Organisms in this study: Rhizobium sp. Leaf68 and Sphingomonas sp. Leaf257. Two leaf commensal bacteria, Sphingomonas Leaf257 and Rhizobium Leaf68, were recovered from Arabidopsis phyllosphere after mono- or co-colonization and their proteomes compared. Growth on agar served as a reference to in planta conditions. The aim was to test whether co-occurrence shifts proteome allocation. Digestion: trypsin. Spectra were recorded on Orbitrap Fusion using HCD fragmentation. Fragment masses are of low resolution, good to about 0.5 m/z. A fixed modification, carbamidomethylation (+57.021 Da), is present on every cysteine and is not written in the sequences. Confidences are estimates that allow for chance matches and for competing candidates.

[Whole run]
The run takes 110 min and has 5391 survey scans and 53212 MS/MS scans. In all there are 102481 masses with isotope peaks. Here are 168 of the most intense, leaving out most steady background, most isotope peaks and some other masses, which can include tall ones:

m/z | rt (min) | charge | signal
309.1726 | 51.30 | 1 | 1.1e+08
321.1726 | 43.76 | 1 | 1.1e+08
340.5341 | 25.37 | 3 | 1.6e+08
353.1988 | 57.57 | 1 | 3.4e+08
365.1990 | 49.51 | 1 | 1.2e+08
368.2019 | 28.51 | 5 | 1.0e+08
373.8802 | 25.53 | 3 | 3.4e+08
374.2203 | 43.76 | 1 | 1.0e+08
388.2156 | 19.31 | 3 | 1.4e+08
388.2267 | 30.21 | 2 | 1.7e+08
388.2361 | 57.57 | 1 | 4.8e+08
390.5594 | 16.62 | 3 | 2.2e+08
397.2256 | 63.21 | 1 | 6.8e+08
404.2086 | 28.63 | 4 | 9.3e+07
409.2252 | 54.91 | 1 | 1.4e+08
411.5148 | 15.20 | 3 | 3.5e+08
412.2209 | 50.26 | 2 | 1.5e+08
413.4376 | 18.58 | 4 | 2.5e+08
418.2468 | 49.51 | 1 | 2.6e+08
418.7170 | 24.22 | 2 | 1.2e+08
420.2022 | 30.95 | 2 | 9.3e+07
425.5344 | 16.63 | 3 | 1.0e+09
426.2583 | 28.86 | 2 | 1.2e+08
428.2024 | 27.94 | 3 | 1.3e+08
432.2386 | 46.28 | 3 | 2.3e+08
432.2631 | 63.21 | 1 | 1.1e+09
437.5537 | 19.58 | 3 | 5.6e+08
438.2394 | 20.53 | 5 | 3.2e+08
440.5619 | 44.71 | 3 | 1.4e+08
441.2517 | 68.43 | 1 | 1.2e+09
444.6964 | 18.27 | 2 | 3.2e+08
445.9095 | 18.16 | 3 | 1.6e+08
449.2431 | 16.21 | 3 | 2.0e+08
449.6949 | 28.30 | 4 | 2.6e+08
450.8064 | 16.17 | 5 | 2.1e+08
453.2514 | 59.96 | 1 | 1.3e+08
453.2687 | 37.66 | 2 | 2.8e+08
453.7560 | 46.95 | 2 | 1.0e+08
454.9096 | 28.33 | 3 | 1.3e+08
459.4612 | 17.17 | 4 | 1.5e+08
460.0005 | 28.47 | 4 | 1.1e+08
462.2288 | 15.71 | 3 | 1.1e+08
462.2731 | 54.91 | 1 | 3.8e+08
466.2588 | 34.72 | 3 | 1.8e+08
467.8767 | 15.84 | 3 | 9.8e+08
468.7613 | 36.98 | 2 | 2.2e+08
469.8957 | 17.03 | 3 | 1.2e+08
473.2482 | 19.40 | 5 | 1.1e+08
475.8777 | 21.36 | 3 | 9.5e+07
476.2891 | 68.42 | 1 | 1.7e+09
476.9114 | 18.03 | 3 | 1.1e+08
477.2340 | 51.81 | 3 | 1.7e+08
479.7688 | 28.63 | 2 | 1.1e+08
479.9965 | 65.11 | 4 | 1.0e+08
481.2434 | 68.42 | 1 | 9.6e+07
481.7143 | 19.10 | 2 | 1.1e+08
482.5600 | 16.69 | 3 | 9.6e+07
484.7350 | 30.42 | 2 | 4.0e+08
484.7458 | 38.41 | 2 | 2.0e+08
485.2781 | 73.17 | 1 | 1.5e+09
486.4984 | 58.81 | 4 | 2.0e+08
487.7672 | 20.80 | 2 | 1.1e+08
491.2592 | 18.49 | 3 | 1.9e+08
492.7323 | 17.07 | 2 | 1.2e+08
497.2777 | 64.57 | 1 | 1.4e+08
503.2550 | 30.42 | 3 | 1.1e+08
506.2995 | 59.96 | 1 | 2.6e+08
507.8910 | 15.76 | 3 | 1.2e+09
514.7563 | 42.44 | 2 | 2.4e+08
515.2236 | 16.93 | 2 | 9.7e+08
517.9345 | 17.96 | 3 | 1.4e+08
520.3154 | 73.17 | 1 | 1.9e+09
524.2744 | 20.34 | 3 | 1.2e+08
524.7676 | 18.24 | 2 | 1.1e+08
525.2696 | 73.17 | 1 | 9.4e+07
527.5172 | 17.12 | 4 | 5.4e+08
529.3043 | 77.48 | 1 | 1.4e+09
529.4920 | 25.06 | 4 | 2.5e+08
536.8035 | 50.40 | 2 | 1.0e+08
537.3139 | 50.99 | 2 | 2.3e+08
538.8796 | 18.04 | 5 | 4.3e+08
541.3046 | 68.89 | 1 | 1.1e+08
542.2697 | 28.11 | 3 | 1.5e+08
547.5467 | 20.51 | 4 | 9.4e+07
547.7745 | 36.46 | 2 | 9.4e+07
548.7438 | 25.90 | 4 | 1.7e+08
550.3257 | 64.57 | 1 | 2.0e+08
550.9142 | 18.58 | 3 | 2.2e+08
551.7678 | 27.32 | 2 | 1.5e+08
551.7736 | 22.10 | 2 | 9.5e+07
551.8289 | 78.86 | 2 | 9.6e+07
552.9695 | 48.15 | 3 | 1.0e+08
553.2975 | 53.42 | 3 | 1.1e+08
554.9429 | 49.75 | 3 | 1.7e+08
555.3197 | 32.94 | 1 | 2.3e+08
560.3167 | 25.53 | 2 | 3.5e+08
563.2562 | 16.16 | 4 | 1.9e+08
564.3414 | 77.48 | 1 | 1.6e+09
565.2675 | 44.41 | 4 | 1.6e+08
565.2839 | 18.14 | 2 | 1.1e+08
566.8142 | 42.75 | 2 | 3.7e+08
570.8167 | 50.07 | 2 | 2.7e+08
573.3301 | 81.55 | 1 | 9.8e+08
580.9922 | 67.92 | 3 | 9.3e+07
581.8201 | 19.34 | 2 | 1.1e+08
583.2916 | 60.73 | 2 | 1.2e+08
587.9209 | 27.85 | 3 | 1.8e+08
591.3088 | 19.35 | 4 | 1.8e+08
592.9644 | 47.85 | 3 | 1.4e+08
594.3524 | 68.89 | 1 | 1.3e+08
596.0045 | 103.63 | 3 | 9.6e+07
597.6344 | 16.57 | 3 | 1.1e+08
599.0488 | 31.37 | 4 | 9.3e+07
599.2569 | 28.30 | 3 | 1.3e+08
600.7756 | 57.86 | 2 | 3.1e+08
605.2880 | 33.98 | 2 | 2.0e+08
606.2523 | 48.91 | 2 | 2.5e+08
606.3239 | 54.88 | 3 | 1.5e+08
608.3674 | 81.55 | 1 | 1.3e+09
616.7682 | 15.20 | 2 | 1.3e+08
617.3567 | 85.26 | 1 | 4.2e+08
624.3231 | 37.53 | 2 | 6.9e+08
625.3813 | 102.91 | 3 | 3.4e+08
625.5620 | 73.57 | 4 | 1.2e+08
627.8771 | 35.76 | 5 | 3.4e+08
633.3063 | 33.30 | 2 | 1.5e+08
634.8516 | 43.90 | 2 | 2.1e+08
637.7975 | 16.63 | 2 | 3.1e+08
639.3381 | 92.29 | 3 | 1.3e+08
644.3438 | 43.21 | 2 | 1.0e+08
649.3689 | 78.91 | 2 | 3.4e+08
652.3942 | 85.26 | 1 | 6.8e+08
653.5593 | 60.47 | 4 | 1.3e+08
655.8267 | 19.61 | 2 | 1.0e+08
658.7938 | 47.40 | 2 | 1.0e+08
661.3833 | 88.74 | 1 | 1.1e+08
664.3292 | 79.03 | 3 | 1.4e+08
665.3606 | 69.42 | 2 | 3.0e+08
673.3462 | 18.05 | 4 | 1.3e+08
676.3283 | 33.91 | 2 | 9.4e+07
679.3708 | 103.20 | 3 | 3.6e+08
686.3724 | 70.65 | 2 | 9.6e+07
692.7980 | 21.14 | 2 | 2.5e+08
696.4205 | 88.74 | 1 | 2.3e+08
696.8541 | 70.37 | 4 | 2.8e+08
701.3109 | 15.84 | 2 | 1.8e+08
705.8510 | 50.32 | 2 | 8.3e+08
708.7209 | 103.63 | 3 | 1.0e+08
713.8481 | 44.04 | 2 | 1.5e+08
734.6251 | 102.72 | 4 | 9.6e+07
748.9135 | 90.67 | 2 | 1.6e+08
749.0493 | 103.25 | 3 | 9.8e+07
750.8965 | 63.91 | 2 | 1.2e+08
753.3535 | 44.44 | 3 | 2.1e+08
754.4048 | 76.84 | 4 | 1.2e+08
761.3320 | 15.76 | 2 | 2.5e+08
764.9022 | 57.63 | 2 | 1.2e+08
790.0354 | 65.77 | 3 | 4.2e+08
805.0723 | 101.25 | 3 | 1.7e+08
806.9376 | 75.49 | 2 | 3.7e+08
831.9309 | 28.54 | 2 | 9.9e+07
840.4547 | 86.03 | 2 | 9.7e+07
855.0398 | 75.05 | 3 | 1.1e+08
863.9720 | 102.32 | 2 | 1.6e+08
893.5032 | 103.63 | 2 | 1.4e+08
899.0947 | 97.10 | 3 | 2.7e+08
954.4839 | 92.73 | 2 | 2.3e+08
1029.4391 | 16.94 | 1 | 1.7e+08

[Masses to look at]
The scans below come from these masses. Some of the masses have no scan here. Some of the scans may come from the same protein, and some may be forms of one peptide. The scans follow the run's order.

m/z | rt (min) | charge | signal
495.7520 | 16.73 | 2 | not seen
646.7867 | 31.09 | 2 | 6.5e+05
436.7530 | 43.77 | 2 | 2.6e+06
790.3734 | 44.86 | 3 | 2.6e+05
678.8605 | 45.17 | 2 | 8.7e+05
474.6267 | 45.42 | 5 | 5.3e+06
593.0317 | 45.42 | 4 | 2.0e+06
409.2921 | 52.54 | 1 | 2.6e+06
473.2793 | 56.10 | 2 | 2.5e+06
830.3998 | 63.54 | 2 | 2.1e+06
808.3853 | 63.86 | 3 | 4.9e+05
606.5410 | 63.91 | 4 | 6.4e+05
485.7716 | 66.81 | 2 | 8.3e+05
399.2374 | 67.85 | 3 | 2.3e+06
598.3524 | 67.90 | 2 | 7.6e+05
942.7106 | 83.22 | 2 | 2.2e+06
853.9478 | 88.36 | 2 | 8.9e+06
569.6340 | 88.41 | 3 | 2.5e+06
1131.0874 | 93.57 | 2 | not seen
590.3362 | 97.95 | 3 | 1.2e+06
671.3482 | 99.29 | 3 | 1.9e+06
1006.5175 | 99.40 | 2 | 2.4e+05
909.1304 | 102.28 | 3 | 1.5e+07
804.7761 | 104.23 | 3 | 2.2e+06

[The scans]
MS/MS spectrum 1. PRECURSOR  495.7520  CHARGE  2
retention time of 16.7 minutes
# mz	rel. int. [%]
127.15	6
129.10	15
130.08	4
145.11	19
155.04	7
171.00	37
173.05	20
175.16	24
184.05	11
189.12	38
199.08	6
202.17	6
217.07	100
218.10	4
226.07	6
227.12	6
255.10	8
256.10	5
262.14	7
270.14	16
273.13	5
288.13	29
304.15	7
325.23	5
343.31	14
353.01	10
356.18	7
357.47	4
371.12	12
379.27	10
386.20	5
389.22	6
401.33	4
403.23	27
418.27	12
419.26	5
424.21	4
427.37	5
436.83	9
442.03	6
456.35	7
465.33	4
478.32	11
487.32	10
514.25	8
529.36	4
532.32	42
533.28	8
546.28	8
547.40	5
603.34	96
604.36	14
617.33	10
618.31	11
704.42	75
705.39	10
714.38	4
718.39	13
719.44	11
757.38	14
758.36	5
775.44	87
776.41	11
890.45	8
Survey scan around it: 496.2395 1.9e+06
Ranking: none found

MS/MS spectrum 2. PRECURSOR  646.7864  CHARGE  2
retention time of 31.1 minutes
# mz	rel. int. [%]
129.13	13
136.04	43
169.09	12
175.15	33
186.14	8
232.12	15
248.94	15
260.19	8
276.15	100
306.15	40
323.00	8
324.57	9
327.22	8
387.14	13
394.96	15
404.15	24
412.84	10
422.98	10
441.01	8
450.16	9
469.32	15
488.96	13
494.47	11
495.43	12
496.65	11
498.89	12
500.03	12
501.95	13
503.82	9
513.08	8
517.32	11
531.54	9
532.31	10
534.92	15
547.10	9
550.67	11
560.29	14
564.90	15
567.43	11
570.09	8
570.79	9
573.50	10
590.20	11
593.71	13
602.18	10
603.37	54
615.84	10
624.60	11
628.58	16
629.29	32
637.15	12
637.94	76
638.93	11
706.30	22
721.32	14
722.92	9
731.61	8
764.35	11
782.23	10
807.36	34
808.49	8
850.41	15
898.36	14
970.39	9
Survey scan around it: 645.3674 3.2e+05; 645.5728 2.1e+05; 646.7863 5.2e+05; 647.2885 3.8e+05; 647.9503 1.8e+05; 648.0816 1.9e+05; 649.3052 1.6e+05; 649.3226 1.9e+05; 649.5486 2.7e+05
Ranking: no reliable match

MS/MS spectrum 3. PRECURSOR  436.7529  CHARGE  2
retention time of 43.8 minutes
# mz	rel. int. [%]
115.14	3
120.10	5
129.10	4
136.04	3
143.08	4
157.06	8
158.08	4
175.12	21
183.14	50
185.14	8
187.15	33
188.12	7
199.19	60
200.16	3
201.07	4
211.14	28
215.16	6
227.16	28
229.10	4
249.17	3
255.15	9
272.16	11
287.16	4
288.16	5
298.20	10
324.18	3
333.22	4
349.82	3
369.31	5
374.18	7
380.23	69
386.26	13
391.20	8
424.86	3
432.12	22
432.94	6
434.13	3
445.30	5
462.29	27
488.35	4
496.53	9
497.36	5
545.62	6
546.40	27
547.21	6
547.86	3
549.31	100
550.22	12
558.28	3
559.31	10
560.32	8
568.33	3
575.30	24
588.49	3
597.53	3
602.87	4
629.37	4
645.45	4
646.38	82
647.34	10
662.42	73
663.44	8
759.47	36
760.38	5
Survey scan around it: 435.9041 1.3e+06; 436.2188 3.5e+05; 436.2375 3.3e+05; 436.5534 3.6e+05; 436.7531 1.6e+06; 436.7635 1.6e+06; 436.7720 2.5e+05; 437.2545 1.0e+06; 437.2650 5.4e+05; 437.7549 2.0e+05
Ranking: {"LPLYNPR": 0.98}
Annotated peaks: {"175.12": "y(1)", "272.16": "y(2)", "386.26": "y(3)", "549.31": "y(4)", "662.42": "y(5)", "759.47": "y(6)", "380.23": "y(6)^2", "211.14": "b(2)", "324.18": "b(3)", "157.06": "y(1)-H2O", "255.15": "y(2)-NH3", "369.31": "y(3)-NH3", "645.45": "y(5)-NH3", "183.14": "a(2)", "136.04": "imm. Y", "550.22": "y(4) iso1", "663.44": "y(5) iso1", "760.38": "y(6) iso1"}

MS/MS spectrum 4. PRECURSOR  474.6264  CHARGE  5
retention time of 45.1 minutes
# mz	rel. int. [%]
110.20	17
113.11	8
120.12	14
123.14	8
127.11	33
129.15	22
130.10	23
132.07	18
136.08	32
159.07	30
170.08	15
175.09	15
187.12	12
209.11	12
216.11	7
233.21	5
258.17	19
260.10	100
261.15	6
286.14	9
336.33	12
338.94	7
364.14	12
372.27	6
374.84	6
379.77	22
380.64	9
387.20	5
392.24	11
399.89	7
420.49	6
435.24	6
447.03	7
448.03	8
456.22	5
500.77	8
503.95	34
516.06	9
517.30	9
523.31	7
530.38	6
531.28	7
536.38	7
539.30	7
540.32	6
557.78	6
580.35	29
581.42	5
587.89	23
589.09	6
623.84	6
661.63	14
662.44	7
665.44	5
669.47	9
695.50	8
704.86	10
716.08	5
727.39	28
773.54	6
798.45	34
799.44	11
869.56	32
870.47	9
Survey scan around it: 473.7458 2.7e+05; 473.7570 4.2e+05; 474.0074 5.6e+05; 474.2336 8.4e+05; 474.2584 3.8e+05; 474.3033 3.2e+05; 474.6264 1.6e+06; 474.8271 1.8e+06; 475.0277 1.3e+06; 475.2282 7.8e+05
Ranking: {"VWTNCYHAYPAHAAFGGYKR": 0.99}
Annotated peaks: {"175.09": "y(1)", "523.31": "y(4)", "580.35": "y(5)", "727.39": "y(6)", "364.14": "y(6)^2", "798.45": "y(7)", "399.89": "y(7)^2", "869.56": "y(8)", "435.24": "y(8)^2", "503.95": "y(9)^2", "539.30": "y(10)^2", "587.89": "y(11)^2", "392.24": "y(11)^3", "669.47": "y(12)^2", "704.86": "y(13)^2", "773.54": "y(14)^2", "286.14": "b(2)", "387.20": "b(3)", "258.17": "a(2)", "110.20": "imm. H", "120.12": "imm. F", "136.08": "imm. Y", "159.07": "imm. W", "581.42": "y(5) iso1", "799.44": "y(7) iso1", "870.47": "y(8) iso1"}

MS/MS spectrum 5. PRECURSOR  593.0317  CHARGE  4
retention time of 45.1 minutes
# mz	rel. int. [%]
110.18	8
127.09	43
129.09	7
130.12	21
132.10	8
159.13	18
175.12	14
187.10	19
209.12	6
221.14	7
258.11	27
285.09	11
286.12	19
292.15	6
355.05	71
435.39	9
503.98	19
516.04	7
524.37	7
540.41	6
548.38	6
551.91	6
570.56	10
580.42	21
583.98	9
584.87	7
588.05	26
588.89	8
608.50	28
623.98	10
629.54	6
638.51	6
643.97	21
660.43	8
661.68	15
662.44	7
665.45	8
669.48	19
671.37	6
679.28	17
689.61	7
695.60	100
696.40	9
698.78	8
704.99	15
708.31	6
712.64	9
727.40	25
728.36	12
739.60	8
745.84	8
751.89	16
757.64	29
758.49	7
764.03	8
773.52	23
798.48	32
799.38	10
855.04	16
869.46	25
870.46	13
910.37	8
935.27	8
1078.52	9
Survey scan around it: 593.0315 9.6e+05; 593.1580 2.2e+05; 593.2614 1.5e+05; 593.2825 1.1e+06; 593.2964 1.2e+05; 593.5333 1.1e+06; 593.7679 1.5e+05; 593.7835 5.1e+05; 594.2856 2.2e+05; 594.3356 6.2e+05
The same neutral mass as scan 4, in a different charge state and at about the same time. Shared peaks include that scan's y(7), y(8), y(8)^2, y(9)^2, y(11)^2, y(12)^2, y(13)^2 and y(14)^2.
Ranking: {"VWTNCYHAYPAHAAFGGYKR": 0.99}
Annotated peaks: {"175.12": "y(1)", "580.42": "y(5)", "727.40": "y(6)", "798.48": "y(7)", "869.46": "y(8)", "435.39": "y(8)^2", "503.98": "y(9)^2", "588.05": "y(11)^2", "669.48": "y(12)^2", "704.99": "y(13)^2", "773.52": "y(14)^2", "855.04": "y(15)^2", "570.56": "y(15)^3", "623.98": "y(16)^3", "661.68": "y(17)^3", "695.60": "y(18)^3", "757.64": "y(19)^3", "286.12": "b(2)", "258.11": "a(2)", "110.18": "imm. H", "159.13": "imm. W", "728.36": "y(6) iso1", "799.38": "y(7) iso1", "870.46": "y(8) iso1"}

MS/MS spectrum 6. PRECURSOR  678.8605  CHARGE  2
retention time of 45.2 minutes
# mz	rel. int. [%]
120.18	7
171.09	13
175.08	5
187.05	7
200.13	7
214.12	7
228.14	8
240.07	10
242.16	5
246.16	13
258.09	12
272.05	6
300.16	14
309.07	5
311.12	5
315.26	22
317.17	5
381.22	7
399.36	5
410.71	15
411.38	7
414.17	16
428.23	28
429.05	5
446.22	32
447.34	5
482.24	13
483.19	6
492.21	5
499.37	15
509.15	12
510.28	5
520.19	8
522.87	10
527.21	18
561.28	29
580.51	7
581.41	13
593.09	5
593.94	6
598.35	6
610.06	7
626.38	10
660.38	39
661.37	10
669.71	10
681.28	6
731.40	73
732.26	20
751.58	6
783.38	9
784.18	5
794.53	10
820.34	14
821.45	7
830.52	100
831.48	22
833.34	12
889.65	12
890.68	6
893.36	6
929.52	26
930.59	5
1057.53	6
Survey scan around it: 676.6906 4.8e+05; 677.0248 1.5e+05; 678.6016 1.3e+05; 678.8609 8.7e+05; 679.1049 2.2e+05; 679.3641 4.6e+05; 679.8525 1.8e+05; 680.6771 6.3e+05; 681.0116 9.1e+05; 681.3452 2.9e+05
Ranking: {"LGEQVVAVDAEAR": 0.99}
Annotated peaks: {"175.08": "y(1)", "246.16": "y(2)", "446.22": "y(4)", "561.28": "y(5)", "660.38": "y(6)", "731.40": "y(7)", "830.52": "y(8)", "929.52": "y(9)", "1057.53": "y(10)", "593.94": "y(11)^2", "171.09": "b(2)", "300.16": "b(3)", "428.23": "b(4)", "527.21": "b(5)", "626.38": "b(6)", "228.14": "y(2)-H2O", "499.37": "a(5)", "598.35": "a(6)", "669.71": "p-H2O^2", "429.05": "b(4) iso1", "447.34": "y(4) iso1", "661.37": "y(6) iso1", "732.26": "y(7) iso1", "831.48": "y(8) iso1", "930.59": "y(9) iso1"}

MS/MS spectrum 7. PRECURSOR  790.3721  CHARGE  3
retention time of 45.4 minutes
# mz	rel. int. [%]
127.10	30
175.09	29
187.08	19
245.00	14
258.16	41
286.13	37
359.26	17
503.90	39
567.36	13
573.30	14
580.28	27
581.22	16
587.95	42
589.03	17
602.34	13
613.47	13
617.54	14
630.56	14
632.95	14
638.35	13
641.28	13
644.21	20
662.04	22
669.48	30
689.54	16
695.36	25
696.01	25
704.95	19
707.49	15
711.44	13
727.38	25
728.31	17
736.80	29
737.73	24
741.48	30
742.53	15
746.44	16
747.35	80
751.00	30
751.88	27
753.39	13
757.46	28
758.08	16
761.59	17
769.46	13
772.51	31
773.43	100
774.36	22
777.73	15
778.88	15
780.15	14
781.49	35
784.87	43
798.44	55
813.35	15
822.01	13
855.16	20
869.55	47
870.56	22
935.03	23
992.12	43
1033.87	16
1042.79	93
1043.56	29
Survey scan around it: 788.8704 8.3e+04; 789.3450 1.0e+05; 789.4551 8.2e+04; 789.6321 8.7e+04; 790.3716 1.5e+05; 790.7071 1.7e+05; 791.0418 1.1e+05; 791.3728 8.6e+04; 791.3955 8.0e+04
The same neutral mass as scan 4, in a different charge state and at about the same time. The peaks in common include scan 4's y(6), y(7), y(8), y(9)^2, y(11)^2, y(12)^2, y(13)^2 and y(14)^2.
Ranking: {"VWTNCYHAYPAHAAFGGYKR": 0.99}
Annotated peaks: {"175.09": "y(1)", "580.28": "y(5)", "727.38": "y(6)", "798.44": "y(7)", "869.55": "y(8)", "503.90": "y(9)^2", "587.95": "y(11)^2", "669.48": "y(12)^2", "704.95": "y(13)^2", "773.43": "y(14)^2", "855.16": "y(15)^2", "935.03": "y(16)^2", "992.12": "y(17)^2", "1042.79": "y(18)^2", "286.13": "b(2)", "751.00": "b(12)^2", "822.01": "b(14)^2", "644.21": "b(5)-NH3", "258.16": "a(2)", "359.26": "a(3)", "870.56": "y(8) iso1"}

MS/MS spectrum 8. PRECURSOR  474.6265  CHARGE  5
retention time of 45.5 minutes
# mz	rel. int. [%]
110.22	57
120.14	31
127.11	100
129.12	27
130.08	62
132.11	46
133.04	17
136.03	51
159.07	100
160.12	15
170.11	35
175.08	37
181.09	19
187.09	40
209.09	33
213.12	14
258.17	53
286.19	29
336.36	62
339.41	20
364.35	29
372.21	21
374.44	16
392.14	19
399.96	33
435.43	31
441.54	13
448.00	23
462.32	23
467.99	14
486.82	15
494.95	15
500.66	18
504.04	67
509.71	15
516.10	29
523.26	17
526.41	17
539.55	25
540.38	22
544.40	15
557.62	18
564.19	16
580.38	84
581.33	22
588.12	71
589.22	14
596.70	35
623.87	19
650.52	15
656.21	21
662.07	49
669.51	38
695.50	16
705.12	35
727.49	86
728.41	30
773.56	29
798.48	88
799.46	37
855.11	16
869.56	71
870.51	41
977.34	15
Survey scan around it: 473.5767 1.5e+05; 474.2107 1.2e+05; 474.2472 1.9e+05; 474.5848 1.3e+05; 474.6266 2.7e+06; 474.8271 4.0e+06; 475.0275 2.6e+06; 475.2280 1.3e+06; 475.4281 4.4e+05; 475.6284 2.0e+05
Same precursor as scan 4 and at about the same time. Recurring here: that scan's y(8), y(8)^2, y(9)^2, y(10)^2, y(11)^2, y(12)^2, y(13)^2 and y(14)^2.
Ranking: {"VWTNCYHAYPAHAAFGGYKR": 0.99}
Annotated peaks: {"175.08": "y(1)", "523.26": "y(4)", "580.38": "y(5)", "727.49": "y(6)", "364.35": "y(6)^2", "798.48": "y(7)", "399.96": "y(7)^2", "869.56": "y(8)", "435.43": "y(8)^2", "504.04": "y(9)^2", "539.55": "y(10)^2", "588.12": "y(11)^2", "669.51": "y(12)^2", "705.12": "y(13)^2", "773.56": "y(14)^2", "855.11": "y(15)^2", "623.87": "y(16)^3", "662.07": "y(17)^3", "695.50": "y(18)^3", "286.19": "b(2)", "258.17": "a(2)", "110.22": "imm. H", "120.14": "imm. F", "136.03": "imm. Y", "159.07": "imm. W", "581.33": "y(5) iso1", "728.41": "y(6) iso1", "799.46": "y(7) iso1", "870.51": "y(8) iso1"}

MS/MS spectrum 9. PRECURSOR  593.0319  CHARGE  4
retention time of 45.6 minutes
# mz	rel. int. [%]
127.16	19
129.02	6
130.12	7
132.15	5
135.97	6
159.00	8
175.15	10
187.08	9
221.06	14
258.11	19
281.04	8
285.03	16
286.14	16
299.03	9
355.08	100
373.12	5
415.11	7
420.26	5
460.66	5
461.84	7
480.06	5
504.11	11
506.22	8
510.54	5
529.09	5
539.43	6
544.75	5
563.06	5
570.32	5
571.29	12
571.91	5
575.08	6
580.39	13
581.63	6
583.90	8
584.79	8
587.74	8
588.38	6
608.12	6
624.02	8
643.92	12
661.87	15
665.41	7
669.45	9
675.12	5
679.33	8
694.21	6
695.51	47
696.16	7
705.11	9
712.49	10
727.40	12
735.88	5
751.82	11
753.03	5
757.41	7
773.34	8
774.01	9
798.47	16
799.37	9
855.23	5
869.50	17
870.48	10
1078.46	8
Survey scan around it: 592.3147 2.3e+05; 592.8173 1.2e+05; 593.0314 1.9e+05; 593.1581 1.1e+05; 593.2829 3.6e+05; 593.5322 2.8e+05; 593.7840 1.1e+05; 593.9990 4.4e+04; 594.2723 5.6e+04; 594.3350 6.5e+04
Same precursor as scan 5 and at about the same time. The peaks in common include that scan's y(8), y(9)^2, y(11)^2, y(12)^2, y(13)^2, y(14)^2, y(17)^3 and y(18)^3.
Ranking: {"VWTNCYHAYPAHAAFGGYKR": 0.99}
Annotated peaks: {"175.15": "y(1)", "580.39": "y(5)", "727.40": "y(6)", "798.47": "y(7)", "869.50": "y(8)", "504.11": "y(9)^2", "539.43": "y(10)^2", "587.74": "y(11)^2", "669.45": "y(12)^2", "705.11": "y(13)^2", "773.34": "y(14)^2", "661.87": "y(17)^3", "695.51": "y(18)^3", "286.14": "b(2)", "258.11": "a(2)", "799.37": "y(7) iso1", "870.48": "y(8) iso1"}

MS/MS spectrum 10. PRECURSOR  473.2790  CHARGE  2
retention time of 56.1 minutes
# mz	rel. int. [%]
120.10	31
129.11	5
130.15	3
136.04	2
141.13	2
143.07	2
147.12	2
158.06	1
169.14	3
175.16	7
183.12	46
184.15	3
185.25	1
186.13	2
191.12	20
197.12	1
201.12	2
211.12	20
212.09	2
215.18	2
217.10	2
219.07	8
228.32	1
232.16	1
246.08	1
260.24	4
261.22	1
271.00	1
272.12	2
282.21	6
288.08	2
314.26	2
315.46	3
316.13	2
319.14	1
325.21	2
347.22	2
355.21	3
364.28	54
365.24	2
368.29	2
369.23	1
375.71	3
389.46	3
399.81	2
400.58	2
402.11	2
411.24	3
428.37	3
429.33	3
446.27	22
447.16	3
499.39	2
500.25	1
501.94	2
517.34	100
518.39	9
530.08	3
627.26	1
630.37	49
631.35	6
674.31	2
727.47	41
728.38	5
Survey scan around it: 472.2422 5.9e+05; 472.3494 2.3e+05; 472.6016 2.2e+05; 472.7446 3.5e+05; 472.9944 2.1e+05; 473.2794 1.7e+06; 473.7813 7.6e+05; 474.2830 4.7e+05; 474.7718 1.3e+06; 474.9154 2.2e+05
Ranking: {"FAPLAGTIR": 0.99}
Annotated peaks: {"175.16": "y(1)", "446.27": "y(4)", "517.34": "y(5)", "630.37": "y(6)", "727.47": "y(7)", "364.28": "y(7)^2", "399.81": "y(8)^2", "219.07": "b(2)", "428.37": "y(4)-H2O", "499.39": "y(5)-H2O", "411.24": "b(4)-H2O", "191.12": "a(2)", "447.16": "y(4) iso1", "518.39": "y(5) iso1", "631.35": "y(6) iso1", "728.38": "y(7) iso1"}

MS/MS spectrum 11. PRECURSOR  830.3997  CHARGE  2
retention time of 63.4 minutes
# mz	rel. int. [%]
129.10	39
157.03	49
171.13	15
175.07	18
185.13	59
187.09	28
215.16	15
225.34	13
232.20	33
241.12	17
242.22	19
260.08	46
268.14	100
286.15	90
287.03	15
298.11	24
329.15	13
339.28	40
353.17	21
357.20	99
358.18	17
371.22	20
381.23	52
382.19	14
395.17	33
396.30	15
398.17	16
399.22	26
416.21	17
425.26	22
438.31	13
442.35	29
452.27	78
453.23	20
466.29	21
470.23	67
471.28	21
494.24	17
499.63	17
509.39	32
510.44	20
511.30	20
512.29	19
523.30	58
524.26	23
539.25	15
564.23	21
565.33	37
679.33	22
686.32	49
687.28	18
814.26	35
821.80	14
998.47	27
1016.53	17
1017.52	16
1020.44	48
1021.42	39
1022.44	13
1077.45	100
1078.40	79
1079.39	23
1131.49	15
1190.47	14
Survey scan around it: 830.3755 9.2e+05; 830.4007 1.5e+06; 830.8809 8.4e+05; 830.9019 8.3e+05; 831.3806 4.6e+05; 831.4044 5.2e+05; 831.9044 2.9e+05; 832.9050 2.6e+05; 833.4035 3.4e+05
Ranking: {"IATIAIGPEDDMEER": 0.99}
Annotated peaks: {"175.07": "y(1)", "564.23": "y(4)", "679.33": "y(5)", "1020.44": "y(8)", "1077.45": "y(9)", "539.25": "y(9)^2", "1190.47": "y(10)", "185.13": "b(2)", "286.15": "b(3)", "399.22": "b(4)", "470.23": "b(5)", "416.21": "y(3)-NH3", "268.14": "b(3)-H2O", "381.23": "b(4)-H2O", "452.27": "b(5)-H2O", "565.33": "b(6)-H2O", "371.22": "a(4)", "442.35": "a(5)", "157.03": "a(2) or y(1)-H2O", "382.19": "b(4)-H2O iso1", "453.23": "b(5)-H2O iso1", "471.28": "b(5) iso1", "1021.42": "y(8) iso1", "1078.40": "y(9) iso1"}

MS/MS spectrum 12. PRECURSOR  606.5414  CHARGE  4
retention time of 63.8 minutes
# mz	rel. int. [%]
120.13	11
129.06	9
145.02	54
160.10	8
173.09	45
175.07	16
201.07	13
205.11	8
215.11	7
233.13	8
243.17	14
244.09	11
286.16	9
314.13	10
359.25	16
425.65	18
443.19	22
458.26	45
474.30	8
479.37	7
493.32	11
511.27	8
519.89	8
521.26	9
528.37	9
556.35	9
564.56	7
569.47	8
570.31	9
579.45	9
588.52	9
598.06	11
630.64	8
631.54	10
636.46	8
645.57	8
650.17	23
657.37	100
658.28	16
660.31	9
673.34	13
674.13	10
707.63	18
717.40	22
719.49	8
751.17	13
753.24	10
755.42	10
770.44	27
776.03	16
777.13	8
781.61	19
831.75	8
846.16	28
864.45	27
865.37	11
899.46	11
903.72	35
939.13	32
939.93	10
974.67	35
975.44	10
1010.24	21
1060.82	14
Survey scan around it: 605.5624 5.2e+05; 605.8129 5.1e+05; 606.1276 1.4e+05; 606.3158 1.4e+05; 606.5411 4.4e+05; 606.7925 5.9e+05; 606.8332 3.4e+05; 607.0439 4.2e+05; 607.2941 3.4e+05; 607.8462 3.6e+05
Ranking: {"TAMTAAADEGFRTHVFGGEDLAR": 0.99}
Annotated peaks: {"175.07": "y(1)", "359.25": "y(3)", "474.30": "y(4)", "660.31": "y(6)", "717.40": "y(7)", "864.45": "y(8)", "753.24": "y(13)^2", "781.61": "y(14)^2", "846.16": "y(15)^2", "564.56": "y(15)^3", "903.72": "y(16)^2", "939.13": "y(17)^2", "974.67": "y(18)^2", "1010.24": "y(19)^2", "1060.82": "y(20)^2", "707.63": "y(20)^3", "173.09": "b(2)", "286.16": "b(3)-H2O", "458.26": "b(5)-H2O", "145.02": "a(2)", "120.13": "imm. F", "865.37": "y(8) iso1"}

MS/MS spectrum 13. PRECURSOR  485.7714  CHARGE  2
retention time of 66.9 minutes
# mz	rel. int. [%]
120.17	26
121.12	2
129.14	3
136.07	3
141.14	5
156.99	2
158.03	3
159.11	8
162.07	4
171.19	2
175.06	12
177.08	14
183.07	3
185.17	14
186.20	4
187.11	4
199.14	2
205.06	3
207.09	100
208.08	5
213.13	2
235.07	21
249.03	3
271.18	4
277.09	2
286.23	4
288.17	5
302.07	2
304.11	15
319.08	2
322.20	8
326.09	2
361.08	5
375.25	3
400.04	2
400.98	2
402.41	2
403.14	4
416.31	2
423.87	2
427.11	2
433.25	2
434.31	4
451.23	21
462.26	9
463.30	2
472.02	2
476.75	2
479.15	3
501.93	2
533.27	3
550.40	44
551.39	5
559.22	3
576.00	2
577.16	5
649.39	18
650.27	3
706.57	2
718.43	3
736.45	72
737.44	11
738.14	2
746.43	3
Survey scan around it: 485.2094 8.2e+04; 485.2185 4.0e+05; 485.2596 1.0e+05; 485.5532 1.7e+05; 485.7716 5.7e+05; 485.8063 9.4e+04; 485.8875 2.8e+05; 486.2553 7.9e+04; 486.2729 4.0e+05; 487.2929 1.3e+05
Ranking: {"SFSVVYLR": 0.99}
Annotated peaks: {"175.06": "y(1)", "288.17": "y(2)", "451.23": "y(3)", "550.40": "y(4)", "649.39": "y(5)", "736.45": "y(6)", "235.07": "b(2)", "322.20": "b(3)", "158.03": "y(1)-NH3", "271.18": "y(2)-NH3", "434.31": "y(3)-NH3", "533.27": "y(4)-NH3", "718.43": "y(6)-H2O", "304.11": "b(3)-H2O", "403.14": "b(4)-H2O", "207.09": "a(2)", "120.17": "imm. F", "136.07": "imm. Y", "551.39": "y(4) iso1", "650.27": "y(5) iso1", "737.44": "y(6) iso1"}

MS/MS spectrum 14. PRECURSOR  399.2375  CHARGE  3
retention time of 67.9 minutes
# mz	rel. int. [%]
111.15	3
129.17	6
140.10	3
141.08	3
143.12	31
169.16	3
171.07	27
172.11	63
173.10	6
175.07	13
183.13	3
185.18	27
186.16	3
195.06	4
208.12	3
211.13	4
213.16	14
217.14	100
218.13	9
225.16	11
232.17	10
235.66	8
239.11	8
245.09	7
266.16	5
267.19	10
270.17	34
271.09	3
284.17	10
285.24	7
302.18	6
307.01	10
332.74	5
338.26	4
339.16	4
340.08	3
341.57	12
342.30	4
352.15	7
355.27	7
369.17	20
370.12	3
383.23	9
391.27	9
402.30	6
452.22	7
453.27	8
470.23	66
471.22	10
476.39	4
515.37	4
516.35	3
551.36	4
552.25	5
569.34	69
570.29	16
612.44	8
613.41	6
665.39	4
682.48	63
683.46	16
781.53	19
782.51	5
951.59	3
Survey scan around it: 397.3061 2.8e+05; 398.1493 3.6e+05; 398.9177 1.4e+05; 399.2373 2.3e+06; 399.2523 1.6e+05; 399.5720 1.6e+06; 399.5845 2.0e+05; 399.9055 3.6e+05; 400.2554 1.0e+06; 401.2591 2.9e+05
Ranking: {"MIGLVLVTHGR": 0.99}
Annotated peaks: {"175.07": "y(1)", "232.17": "y(2)", "369.17": "y(3)", "185.18": "y(3)^2", "470.23": "y(4)", "235.66": "y(4)^2", "569.34": "y(5)", "682.48": "y(6)", "341.57": "y(6)^2", "781.53": "y(7)", "391.27": "y(7)^2", "951.59": "y(9)", "476.39": "y(9)^2", "245.09": "b(2)", "302.18": "b(3)", "352.15": "y(3)-NH3", "452.22": "y(4)-H2O", "453.27": "y(4)-NH3", "551.36": "y(5)-H2O", "665.39": "y(6)-NH3", "284.17": "b(3)-H2O", "217.14": "a(2)", "370.12": "y(3) iso1", "471.22": "y(4) iso1", "570.29": "y(5) iso1", "683.46": "y(6) iso1", "782.51": "y(7) iso1"}

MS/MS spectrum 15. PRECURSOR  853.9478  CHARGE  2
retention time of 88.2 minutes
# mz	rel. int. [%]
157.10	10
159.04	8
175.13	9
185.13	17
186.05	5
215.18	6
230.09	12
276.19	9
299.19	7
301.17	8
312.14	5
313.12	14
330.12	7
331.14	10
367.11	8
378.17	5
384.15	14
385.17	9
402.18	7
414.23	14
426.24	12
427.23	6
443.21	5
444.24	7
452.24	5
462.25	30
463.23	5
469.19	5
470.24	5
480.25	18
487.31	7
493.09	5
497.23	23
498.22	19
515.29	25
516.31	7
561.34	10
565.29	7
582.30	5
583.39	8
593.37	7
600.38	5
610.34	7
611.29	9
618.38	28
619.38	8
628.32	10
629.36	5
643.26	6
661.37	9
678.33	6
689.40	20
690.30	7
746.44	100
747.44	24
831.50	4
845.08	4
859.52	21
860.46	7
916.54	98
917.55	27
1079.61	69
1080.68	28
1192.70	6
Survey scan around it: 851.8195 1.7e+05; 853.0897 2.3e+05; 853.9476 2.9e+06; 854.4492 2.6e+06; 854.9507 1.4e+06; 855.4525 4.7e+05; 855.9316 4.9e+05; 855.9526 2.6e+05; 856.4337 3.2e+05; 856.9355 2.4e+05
Ranking: {"IANDTLYGLGAGVWTR": 0.99}
Annotated peaks: {"175.13": "y(1)", "276.19": "y(2)", "462.25": "y(3)", "561.34": "y(4)", "618.38": "y(5)", "689.40": "y(6)", "746.44": "y(7)", "859.52": "y(8)", "916.54": "y(9)", "1079.61": "y(10)", "1192.70": "y(11)", "185.13": "b(2)", "299.19": "b(3)", "414.23": "b(4)", "515.29": "b(5)", "628.32": "b(6)", "444.24": "y(3)-H2O", "497.23": "b(5)-H2O", "610.34": "b(6)-H2O", "611.29": "b(6)-NH3", "831.50": "b(8)-NH3", "487.31": "a(5)", "157.10": "y(1)-H2O or a(2)", "845.08": "p-H2O^2", "159.04": "imm. W", "463.23": "y(3) iso1", "516.31": "b(5) iso1", "619.38": "y(5) iso1", "629.36": "b(6) iso1", "690.30": "y(6) iso1", "747.44": "y(7) iso1", "860.46": "y(8) iso1", "917.55": "y(9) iso1", "1080.68": "y(10) iso1"}

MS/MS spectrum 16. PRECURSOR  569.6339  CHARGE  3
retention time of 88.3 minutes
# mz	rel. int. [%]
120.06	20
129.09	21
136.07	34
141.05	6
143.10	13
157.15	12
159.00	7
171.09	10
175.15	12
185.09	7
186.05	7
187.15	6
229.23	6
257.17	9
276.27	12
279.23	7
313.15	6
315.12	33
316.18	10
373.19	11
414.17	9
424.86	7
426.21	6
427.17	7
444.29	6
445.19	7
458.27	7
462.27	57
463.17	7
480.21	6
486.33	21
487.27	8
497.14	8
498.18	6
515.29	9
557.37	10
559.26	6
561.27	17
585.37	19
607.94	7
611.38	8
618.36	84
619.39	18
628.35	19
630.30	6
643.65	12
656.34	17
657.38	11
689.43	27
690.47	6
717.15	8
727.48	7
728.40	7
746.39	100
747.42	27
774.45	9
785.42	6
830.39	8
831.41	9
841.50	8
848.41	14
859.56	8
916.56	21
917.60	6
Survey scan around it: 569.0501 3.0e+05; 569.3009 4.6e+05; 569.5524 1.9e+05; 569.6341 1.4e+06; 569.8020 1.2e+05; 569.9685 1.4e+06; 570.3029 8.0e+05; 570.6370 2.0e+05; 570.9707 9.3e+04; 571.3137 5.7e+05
Same neutral mass as scan 15, in a different charge state and at about the same time. Shared peaks include that scan's y(2), y(3), y(4), y(5), y(6), y(7), y(8) and y(9).
Ranking: {"IANDTLYGLGAGVWTR": 0.99}
Annotated peaks: {"175.15": "y(1)", "276.27": "y(2)", "462.27": "y(3)", "561.27": "y(4)", "618.36": "y(5)", "689.43": "y(6)", "746.39": "y(7)", "859.56": "y(8)", "916.56": "y(9)", "185.09": "b(2)", "414.17": "b(4)", "515.29": "b(5)", "628.35": "b(6)", "848.41": "b(8)", "424.86": "b(8)^2", "444.29": "y(3)-H2O", "841.50": "y(8)-H2O", "611.38": "b(6)-NH3", "774.45": "b(7)-NH3", "830.39": "b(8)-H2O", "831.41": "b(8)-NH3", "157.15": "a(2) or y(1)-H2O", "136.07": "imm. Y", "159.00": "imm. W", "463.17": "y(3) iso1", "619.39": "y(5) iso1", "690.47": "y(6) iso1", "747.42": "y(7) iso1", "917.60": "y(9) iso1"}

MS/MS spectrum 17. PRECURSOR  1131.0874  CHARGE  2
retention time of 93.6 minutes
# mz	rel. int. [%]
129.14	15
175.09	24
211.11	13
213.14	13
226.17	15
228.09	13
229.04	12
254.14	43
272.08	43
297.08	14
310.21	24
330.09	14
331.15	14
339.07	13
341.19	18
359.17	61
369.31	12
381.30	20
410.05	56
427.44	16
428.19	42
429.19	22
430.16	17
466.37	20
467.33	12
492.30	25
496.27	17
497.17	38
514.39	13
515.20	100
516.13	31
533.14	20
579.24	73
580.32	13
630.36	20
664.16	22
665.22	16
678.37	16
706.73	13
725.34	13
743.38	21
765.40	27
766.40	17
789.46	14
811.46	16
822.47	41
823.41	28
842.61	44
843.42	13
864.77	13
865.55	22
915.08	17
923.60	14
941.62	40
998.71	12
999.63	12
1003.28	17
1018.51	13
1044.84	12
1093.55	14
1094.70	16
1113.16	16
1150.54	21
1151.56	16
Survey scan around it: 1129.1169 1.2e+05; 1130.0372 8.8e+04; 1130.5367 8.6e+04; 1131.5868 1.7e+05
Ranking: {"(ac)-ASASSSPLVVGIGGTIGSVSSTER": 0.99}
Annotated peaks: {"175.09": "y(1)", "492.30": "y(4)", "579.24": "y(5)", "678.37": "y(6)", "765.40": "y(7)", "822.47": "y(8)", "1093.55": "y(11)", "1150.54": "y(12)", "272.08": "b(3)", "359.17": "b(4)", "533.14": "b(6)", "630.36": "b(7)", "743.38": "b(8)", "842.61": "b(9)", "941.62": "b(10)", "1018.51": "y(10)-H2O", "254.14": "b(3)-H2O", "341.19": "b(4)-H2O", "428.19": "b(5)-H2O", "515.20": "b(6)-H2O", "725.34": "b(8)-H2O", "516.13": "b(6)-H2O iso1", "580.32": "y(5) iso1", "766.40": "y(7) iso1", "823.41": "y(8) iso1", "843.42": "b(9) iso1", "1151.56": "y(12) iso1"}

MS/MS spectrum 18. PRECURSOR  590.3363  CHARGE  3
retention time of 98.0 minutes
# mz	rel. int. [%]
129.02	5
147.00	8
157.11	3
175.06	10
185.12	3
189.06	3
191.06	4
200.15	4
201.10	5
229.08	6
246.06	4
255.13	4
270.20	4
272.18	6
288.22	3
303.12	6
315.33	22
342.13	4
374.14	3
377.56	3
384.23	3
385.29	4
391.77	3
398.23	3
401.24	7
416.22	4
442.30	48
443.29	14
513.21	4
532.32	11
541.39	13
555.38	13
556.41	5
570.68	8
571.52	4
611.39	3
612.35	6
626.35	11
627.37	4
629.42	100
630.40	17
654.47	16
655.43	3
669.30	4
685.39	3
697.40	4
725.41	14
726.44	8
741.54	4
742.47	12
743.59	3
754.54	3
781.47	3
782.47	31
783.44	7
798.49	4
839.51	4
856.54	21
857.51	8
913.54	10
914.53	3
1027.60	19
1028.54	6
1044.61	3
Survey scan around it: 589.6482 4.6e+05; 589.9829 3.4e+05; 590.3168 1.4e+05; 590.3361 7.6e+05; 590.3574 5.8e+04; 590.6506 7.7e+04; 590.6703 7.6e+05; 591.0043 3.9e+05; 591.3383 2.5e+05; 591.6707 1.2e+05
Ranking: {"GRVEVIAGMNLPMLIR": 0.99}
Annotated peaks: {"175.06": "y(1)", "288.22": "y(2)", "401.24": "y(3)", "532.32": "y(4)", "629.42": "y(5)", "315.33": "y(5)^2", "742.47": "y(6)", "856.54": "y(7)", "1044.61": "y(9)", "442.30": "b(4)", "541.39": "b(5)", "654.47": "b(6)", "725.41": "b(7)", "782.47": "b(8)", "391.77": "b(8)^2", "913.54": "b(9)", "1027.60": "b(10)", "741.54": "b(14)^2", "270.20": "y(2)-H2O", "611.39": "y(5)-H2O", "612.35": "y(5)-NH3", "839.51": "y(7)-NH3", "626.35": "a(6)", "443.29": "b(4) iso1", "630.40": "y(5) iso1", "655.43": "b(6) iso1", "726.44": "b(7) iso1", "743.59": "y(6) iso1", "783.44": "b(8) iso1", "857.51": "y(7) iso1", "914.53": "b(9) iso1", "1028.54": "b(10) iso1"}

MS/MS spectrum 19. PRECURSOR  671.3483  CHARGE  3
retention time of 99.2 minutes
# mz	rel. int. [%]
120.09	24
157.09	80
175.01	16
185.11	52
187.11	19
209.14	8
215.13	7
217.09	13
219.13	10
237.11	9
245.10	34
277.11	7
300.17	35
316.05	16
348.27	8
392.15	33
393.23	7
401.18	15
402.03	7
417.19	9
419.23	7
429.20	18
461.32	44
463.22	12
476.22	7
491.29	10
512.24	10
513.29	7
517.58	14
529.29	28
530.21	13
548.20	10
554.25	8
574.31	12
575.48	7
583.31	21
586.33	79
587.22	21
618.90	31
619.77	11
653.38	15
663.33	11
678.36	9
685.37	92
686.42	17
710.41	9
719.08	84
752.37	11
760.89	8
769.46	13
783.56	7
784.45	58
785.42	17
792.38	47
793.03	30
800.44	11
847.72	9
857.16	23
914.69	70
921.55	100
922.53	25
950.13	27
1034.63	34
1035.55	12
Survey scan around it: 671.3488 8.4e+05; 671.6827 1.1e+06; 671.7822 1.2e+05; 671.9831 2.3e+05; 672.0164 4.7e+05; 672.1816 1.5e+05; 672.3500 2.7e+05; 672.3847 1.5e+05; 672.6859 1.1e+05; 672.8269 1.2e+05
Ranking: {"LADEFVTAMIHVVGPQER": 0.99}
Annotated peaks: {"175.01": "y(1)", "529.29": "y(4)", "586.33": "y(5)", "685.37": "y(6)", "784.45": "y(7)", "921.55": "y(8)", "461.32": "y(8)^2", "1034.63": "y(9)", "583.31": "y(10)^2", "618.90": "y(11)^2", "719.08": "y(13)^2", "792.38": "y(14)^2", "857.16": "y(15)^2", "914.69": "y(16)^2", "950.13": "y(17)^2", "185.11": "b(2)", "300.17": "b(3)", "429.20": "b(4)", "215.13": "b(4)^2", "512.24": "y(4)-NH3", "574.31": "y(10)-H2O^2", "783.56": "y(14)-H2O^2", "401.18": "a(4)", "157.09": "y(1)-H2O or a(2)", "120.09": "imm. F", "530.21": "y(4) iso1", "587.22": "y(5) iso1", "686.42": "y(6) iso1", "785.42": "y(7) iso1", "922.53": "y(8) iso1", "1035.55": "y(9) iso1"}

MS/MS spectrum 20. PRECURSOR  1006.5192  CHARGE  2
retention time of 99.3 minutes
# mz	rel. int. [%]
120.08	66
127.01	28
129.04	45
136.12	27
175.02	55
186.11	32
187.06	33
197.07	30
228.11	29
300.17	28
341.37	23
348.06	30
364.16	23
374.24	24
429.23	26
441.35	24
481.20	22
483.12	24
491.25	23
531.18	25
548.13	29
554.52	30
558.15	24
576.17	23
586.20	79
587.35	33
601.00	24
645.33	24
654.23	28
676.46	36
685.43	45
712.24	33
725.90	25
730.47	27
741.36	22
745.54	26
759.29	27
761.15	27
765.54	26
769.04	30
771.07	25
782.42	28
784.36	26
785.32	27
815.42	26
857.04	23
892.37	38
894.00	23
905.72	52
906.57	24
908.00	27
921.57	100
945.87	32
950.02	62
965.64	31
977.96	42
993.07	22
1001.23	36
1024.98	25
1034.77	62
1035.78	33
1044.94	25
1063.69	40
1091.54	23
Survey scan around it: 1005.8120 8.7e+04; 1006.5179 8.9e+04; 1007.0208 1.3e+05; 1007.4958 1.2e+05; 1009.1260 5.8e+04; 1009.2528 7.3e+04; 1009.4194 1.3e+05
Same neutral mass as scan 19, at another charge and at about the same time. Shared peaks include scan 19's y(1), y(5), y(6), y(7), y(8), y(9), y(15)^2 and y(17)^2.
Ranking: {"LADEFVTAMIHVVGPQER": 0.99}
Annotated peaks: {"175.02": "y(1)", "586.20": "y(5)", "685.43": "y(6)", "784.36": "y(7)", "921.57": "y(8)", "1034.77": "y(9)", "857.04": "y(15)^2", "950.02": "y(17)^2", "300.17": "b(3)", "429.23": "b(4)", "576.17": "b(5)", "1091.54": "b(10)", "120.08": "imm. F", "587.35": "y(5) iso1", "1035.78": "y(9) iso1"}

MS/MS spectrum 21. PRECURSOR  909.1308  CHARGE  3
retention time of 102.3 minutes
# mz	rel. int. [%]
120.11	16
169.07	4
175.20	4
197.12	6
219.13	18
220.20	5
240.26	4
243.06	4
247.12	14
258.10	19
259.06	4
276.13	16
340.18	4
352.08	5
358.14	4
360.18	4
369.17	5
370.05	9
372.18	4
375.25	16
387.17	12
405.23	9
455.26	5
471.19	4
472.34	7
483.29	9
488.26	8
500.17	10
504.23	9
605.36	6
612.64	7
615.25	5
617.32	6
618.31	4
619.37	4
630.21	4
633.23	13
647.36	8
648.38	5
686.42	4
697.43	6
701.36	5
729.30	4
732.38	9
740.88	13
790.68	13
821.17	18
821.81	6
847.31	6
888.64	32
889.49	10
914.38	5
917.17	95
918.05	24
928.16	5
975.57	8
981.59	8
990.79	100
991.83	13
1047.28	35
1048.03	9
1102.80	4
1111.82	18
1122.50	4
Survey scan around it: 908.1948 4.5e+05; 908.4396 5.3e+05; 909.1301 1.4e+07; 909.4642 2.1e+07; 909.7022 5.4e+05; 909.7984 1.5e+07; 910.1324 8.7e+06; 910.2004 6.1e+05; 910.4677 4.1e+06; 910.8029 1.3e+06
Ranking: {"VFQEEIFGPVVSVATFKDDEEALR": 0.99}
Annotated peaks: {"175.20": "y(1)", "617.32": "y(5)", "732.38": "y(6)", "847.31": "y(7)", "975.57": "y(8)", "1122.50": "y(9)", "697.43": "y(12)^2", "740.88": "y(13)^2", "790.68": "y(14)^2", "888.64": "y(16)^2", "917.17": "y(17)^2", "990.79": "y(18)^2", "1047.28": "y(19)^2", "1111.82": "y(20)^2", "247.12": "b(2)", "375.25": "b(3)", "504.23": "b(4)", "633.23": "b(5)", "471.19": "y(4)-NH3", "358.14": "b(3)-NH3", "615.25": "b(5)-H2O", "729.30": "b(6)-NH3", "219.13": "a(2)", "120.11": "imm. F"}

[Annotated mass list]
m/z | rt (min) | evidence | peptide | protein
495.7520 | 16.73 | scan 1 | no label | -
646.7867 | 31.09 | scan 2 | no label | -
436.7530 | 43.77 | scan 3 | LPLYNPR | NAD(P)H-dependent oxidoreductase (A0ABU5LS07)
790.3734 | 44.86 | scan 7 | VWTNCYHAYPAHAAFGGYKR | Aldehyde dehydrogenase (A0A147I9R1)
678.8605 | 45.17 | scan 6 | LGEQVVAVDAEAR | FAD-dependent oxidoreductase (A0ABU5LP12)
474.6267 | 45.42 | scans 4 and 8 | VWTNCYHAYPAHAAFGGYKR | Aldehyde dehydrogenase (A0A147I9R1)
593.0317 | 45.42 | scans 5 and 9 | VWTNCYHAYPAHAAFGGYKR | Aldehyde dehydrogenase (A0A147I9R1)
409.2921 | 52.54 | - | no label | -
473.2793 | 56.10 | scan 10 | FAPLAGTIR | NAD(P)H-dependent oxidoreductase (A0ABU5LS07)
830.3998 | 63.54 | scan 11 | IATIAIGPEDDMEER | PTS fructose transporter subunit IIA (A0A147J3A6)
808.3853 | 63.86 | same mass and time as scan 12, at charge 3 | TAMTAAADEGFRTHVFGGEDLAR | NAD(P)H-dependent oxidoreductase (A0ABU5LS07)
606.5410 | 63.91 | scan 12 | TAMTAAADEGFRTHVFGGEDLAR | NAD(P)H-dependent oxidoreductase (A0ABU5LS07)
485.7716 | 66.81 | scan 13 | SFSVVYLR | FAD-dependent oxidoreductase (A0ABU5LP12)
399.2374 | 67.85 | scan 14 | MIGLVLVTHGR | PTS fructose transporter subunit IIA (A0A147J3A6)
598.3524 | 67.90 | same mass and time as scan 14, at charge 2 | MIGLVLVTHGR | PTS fructose transporter subunit IIA (A0A147J3A6)
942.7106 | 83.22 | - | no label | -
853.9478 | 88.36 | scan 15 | IANDTLYGLGAGVWTR | Aldehyde dehydrogenase (A0A147I9R1)
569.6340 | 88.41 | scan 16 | IANDTLYGLGAGVWTR | Aldehyde dehydrogenase (A0A147I9R1)
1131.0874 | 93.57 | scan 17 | (ac)-ASASSSPLVVGIGGTIGSVSSTER | NAD(P)H-dependent oxidoreductase (A0ABU5LS07)
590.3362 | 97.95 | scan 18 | GRVEVIAGMNLPMLIR | PTS fructose transporter subunit IIA (A0A147J3A6)
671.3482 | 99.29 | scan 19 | LADEFVTAMIHVVGPQER | PTS fructose transporter subunit IIA (A0A147J3A6)
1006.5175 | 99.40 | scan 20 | LADEFVTAMIHVVGPQER | PTS fructose transporter subunit IIA (A0A147J3A6)
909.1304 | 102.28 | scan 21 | VFQEEIFGPVVSVATFKDDEEALR | Aldehyde dehydrogenase (A0A147I9R1)
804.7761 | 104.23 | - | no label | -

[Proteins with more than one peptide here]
- Scans 3, 10, 12 and 17: 4 peptides of NAD(P)H-dependent oxidoreductase (N4G62_11800, A0ABU5LS07, Sphingomonas sanguinis). These scans cover residues 2-25, 29-58 and 186-194 of its 197 residues.
- Scans 4, 5, 7, 8, 9, 15, 16 and 21: 3 peptides of Aldehyde dehydrogenase (NS319_00035, A0A147I9R1, Sphingomonas sanguinis). These scans cover residues 395-434 and 451-470 of its 503 residues.
- Scans 6 and 13: 2 peptides of FAD-dependent oxidoreductase (N4G62_05370, A0ABU5LP12, Sphingomonas sanguinis). These scans cover residues 83-95 and 359-366 of its 416 residues.
- Scans 11, 14, 18, 19 and 20: 4 peptides of PTS fructose transporter subunit IIA (NS258_09735, A0A147J3A6, Sphingomonas sanguinis). These scans cover residues 1-44 and 83-98 of its 135 residues.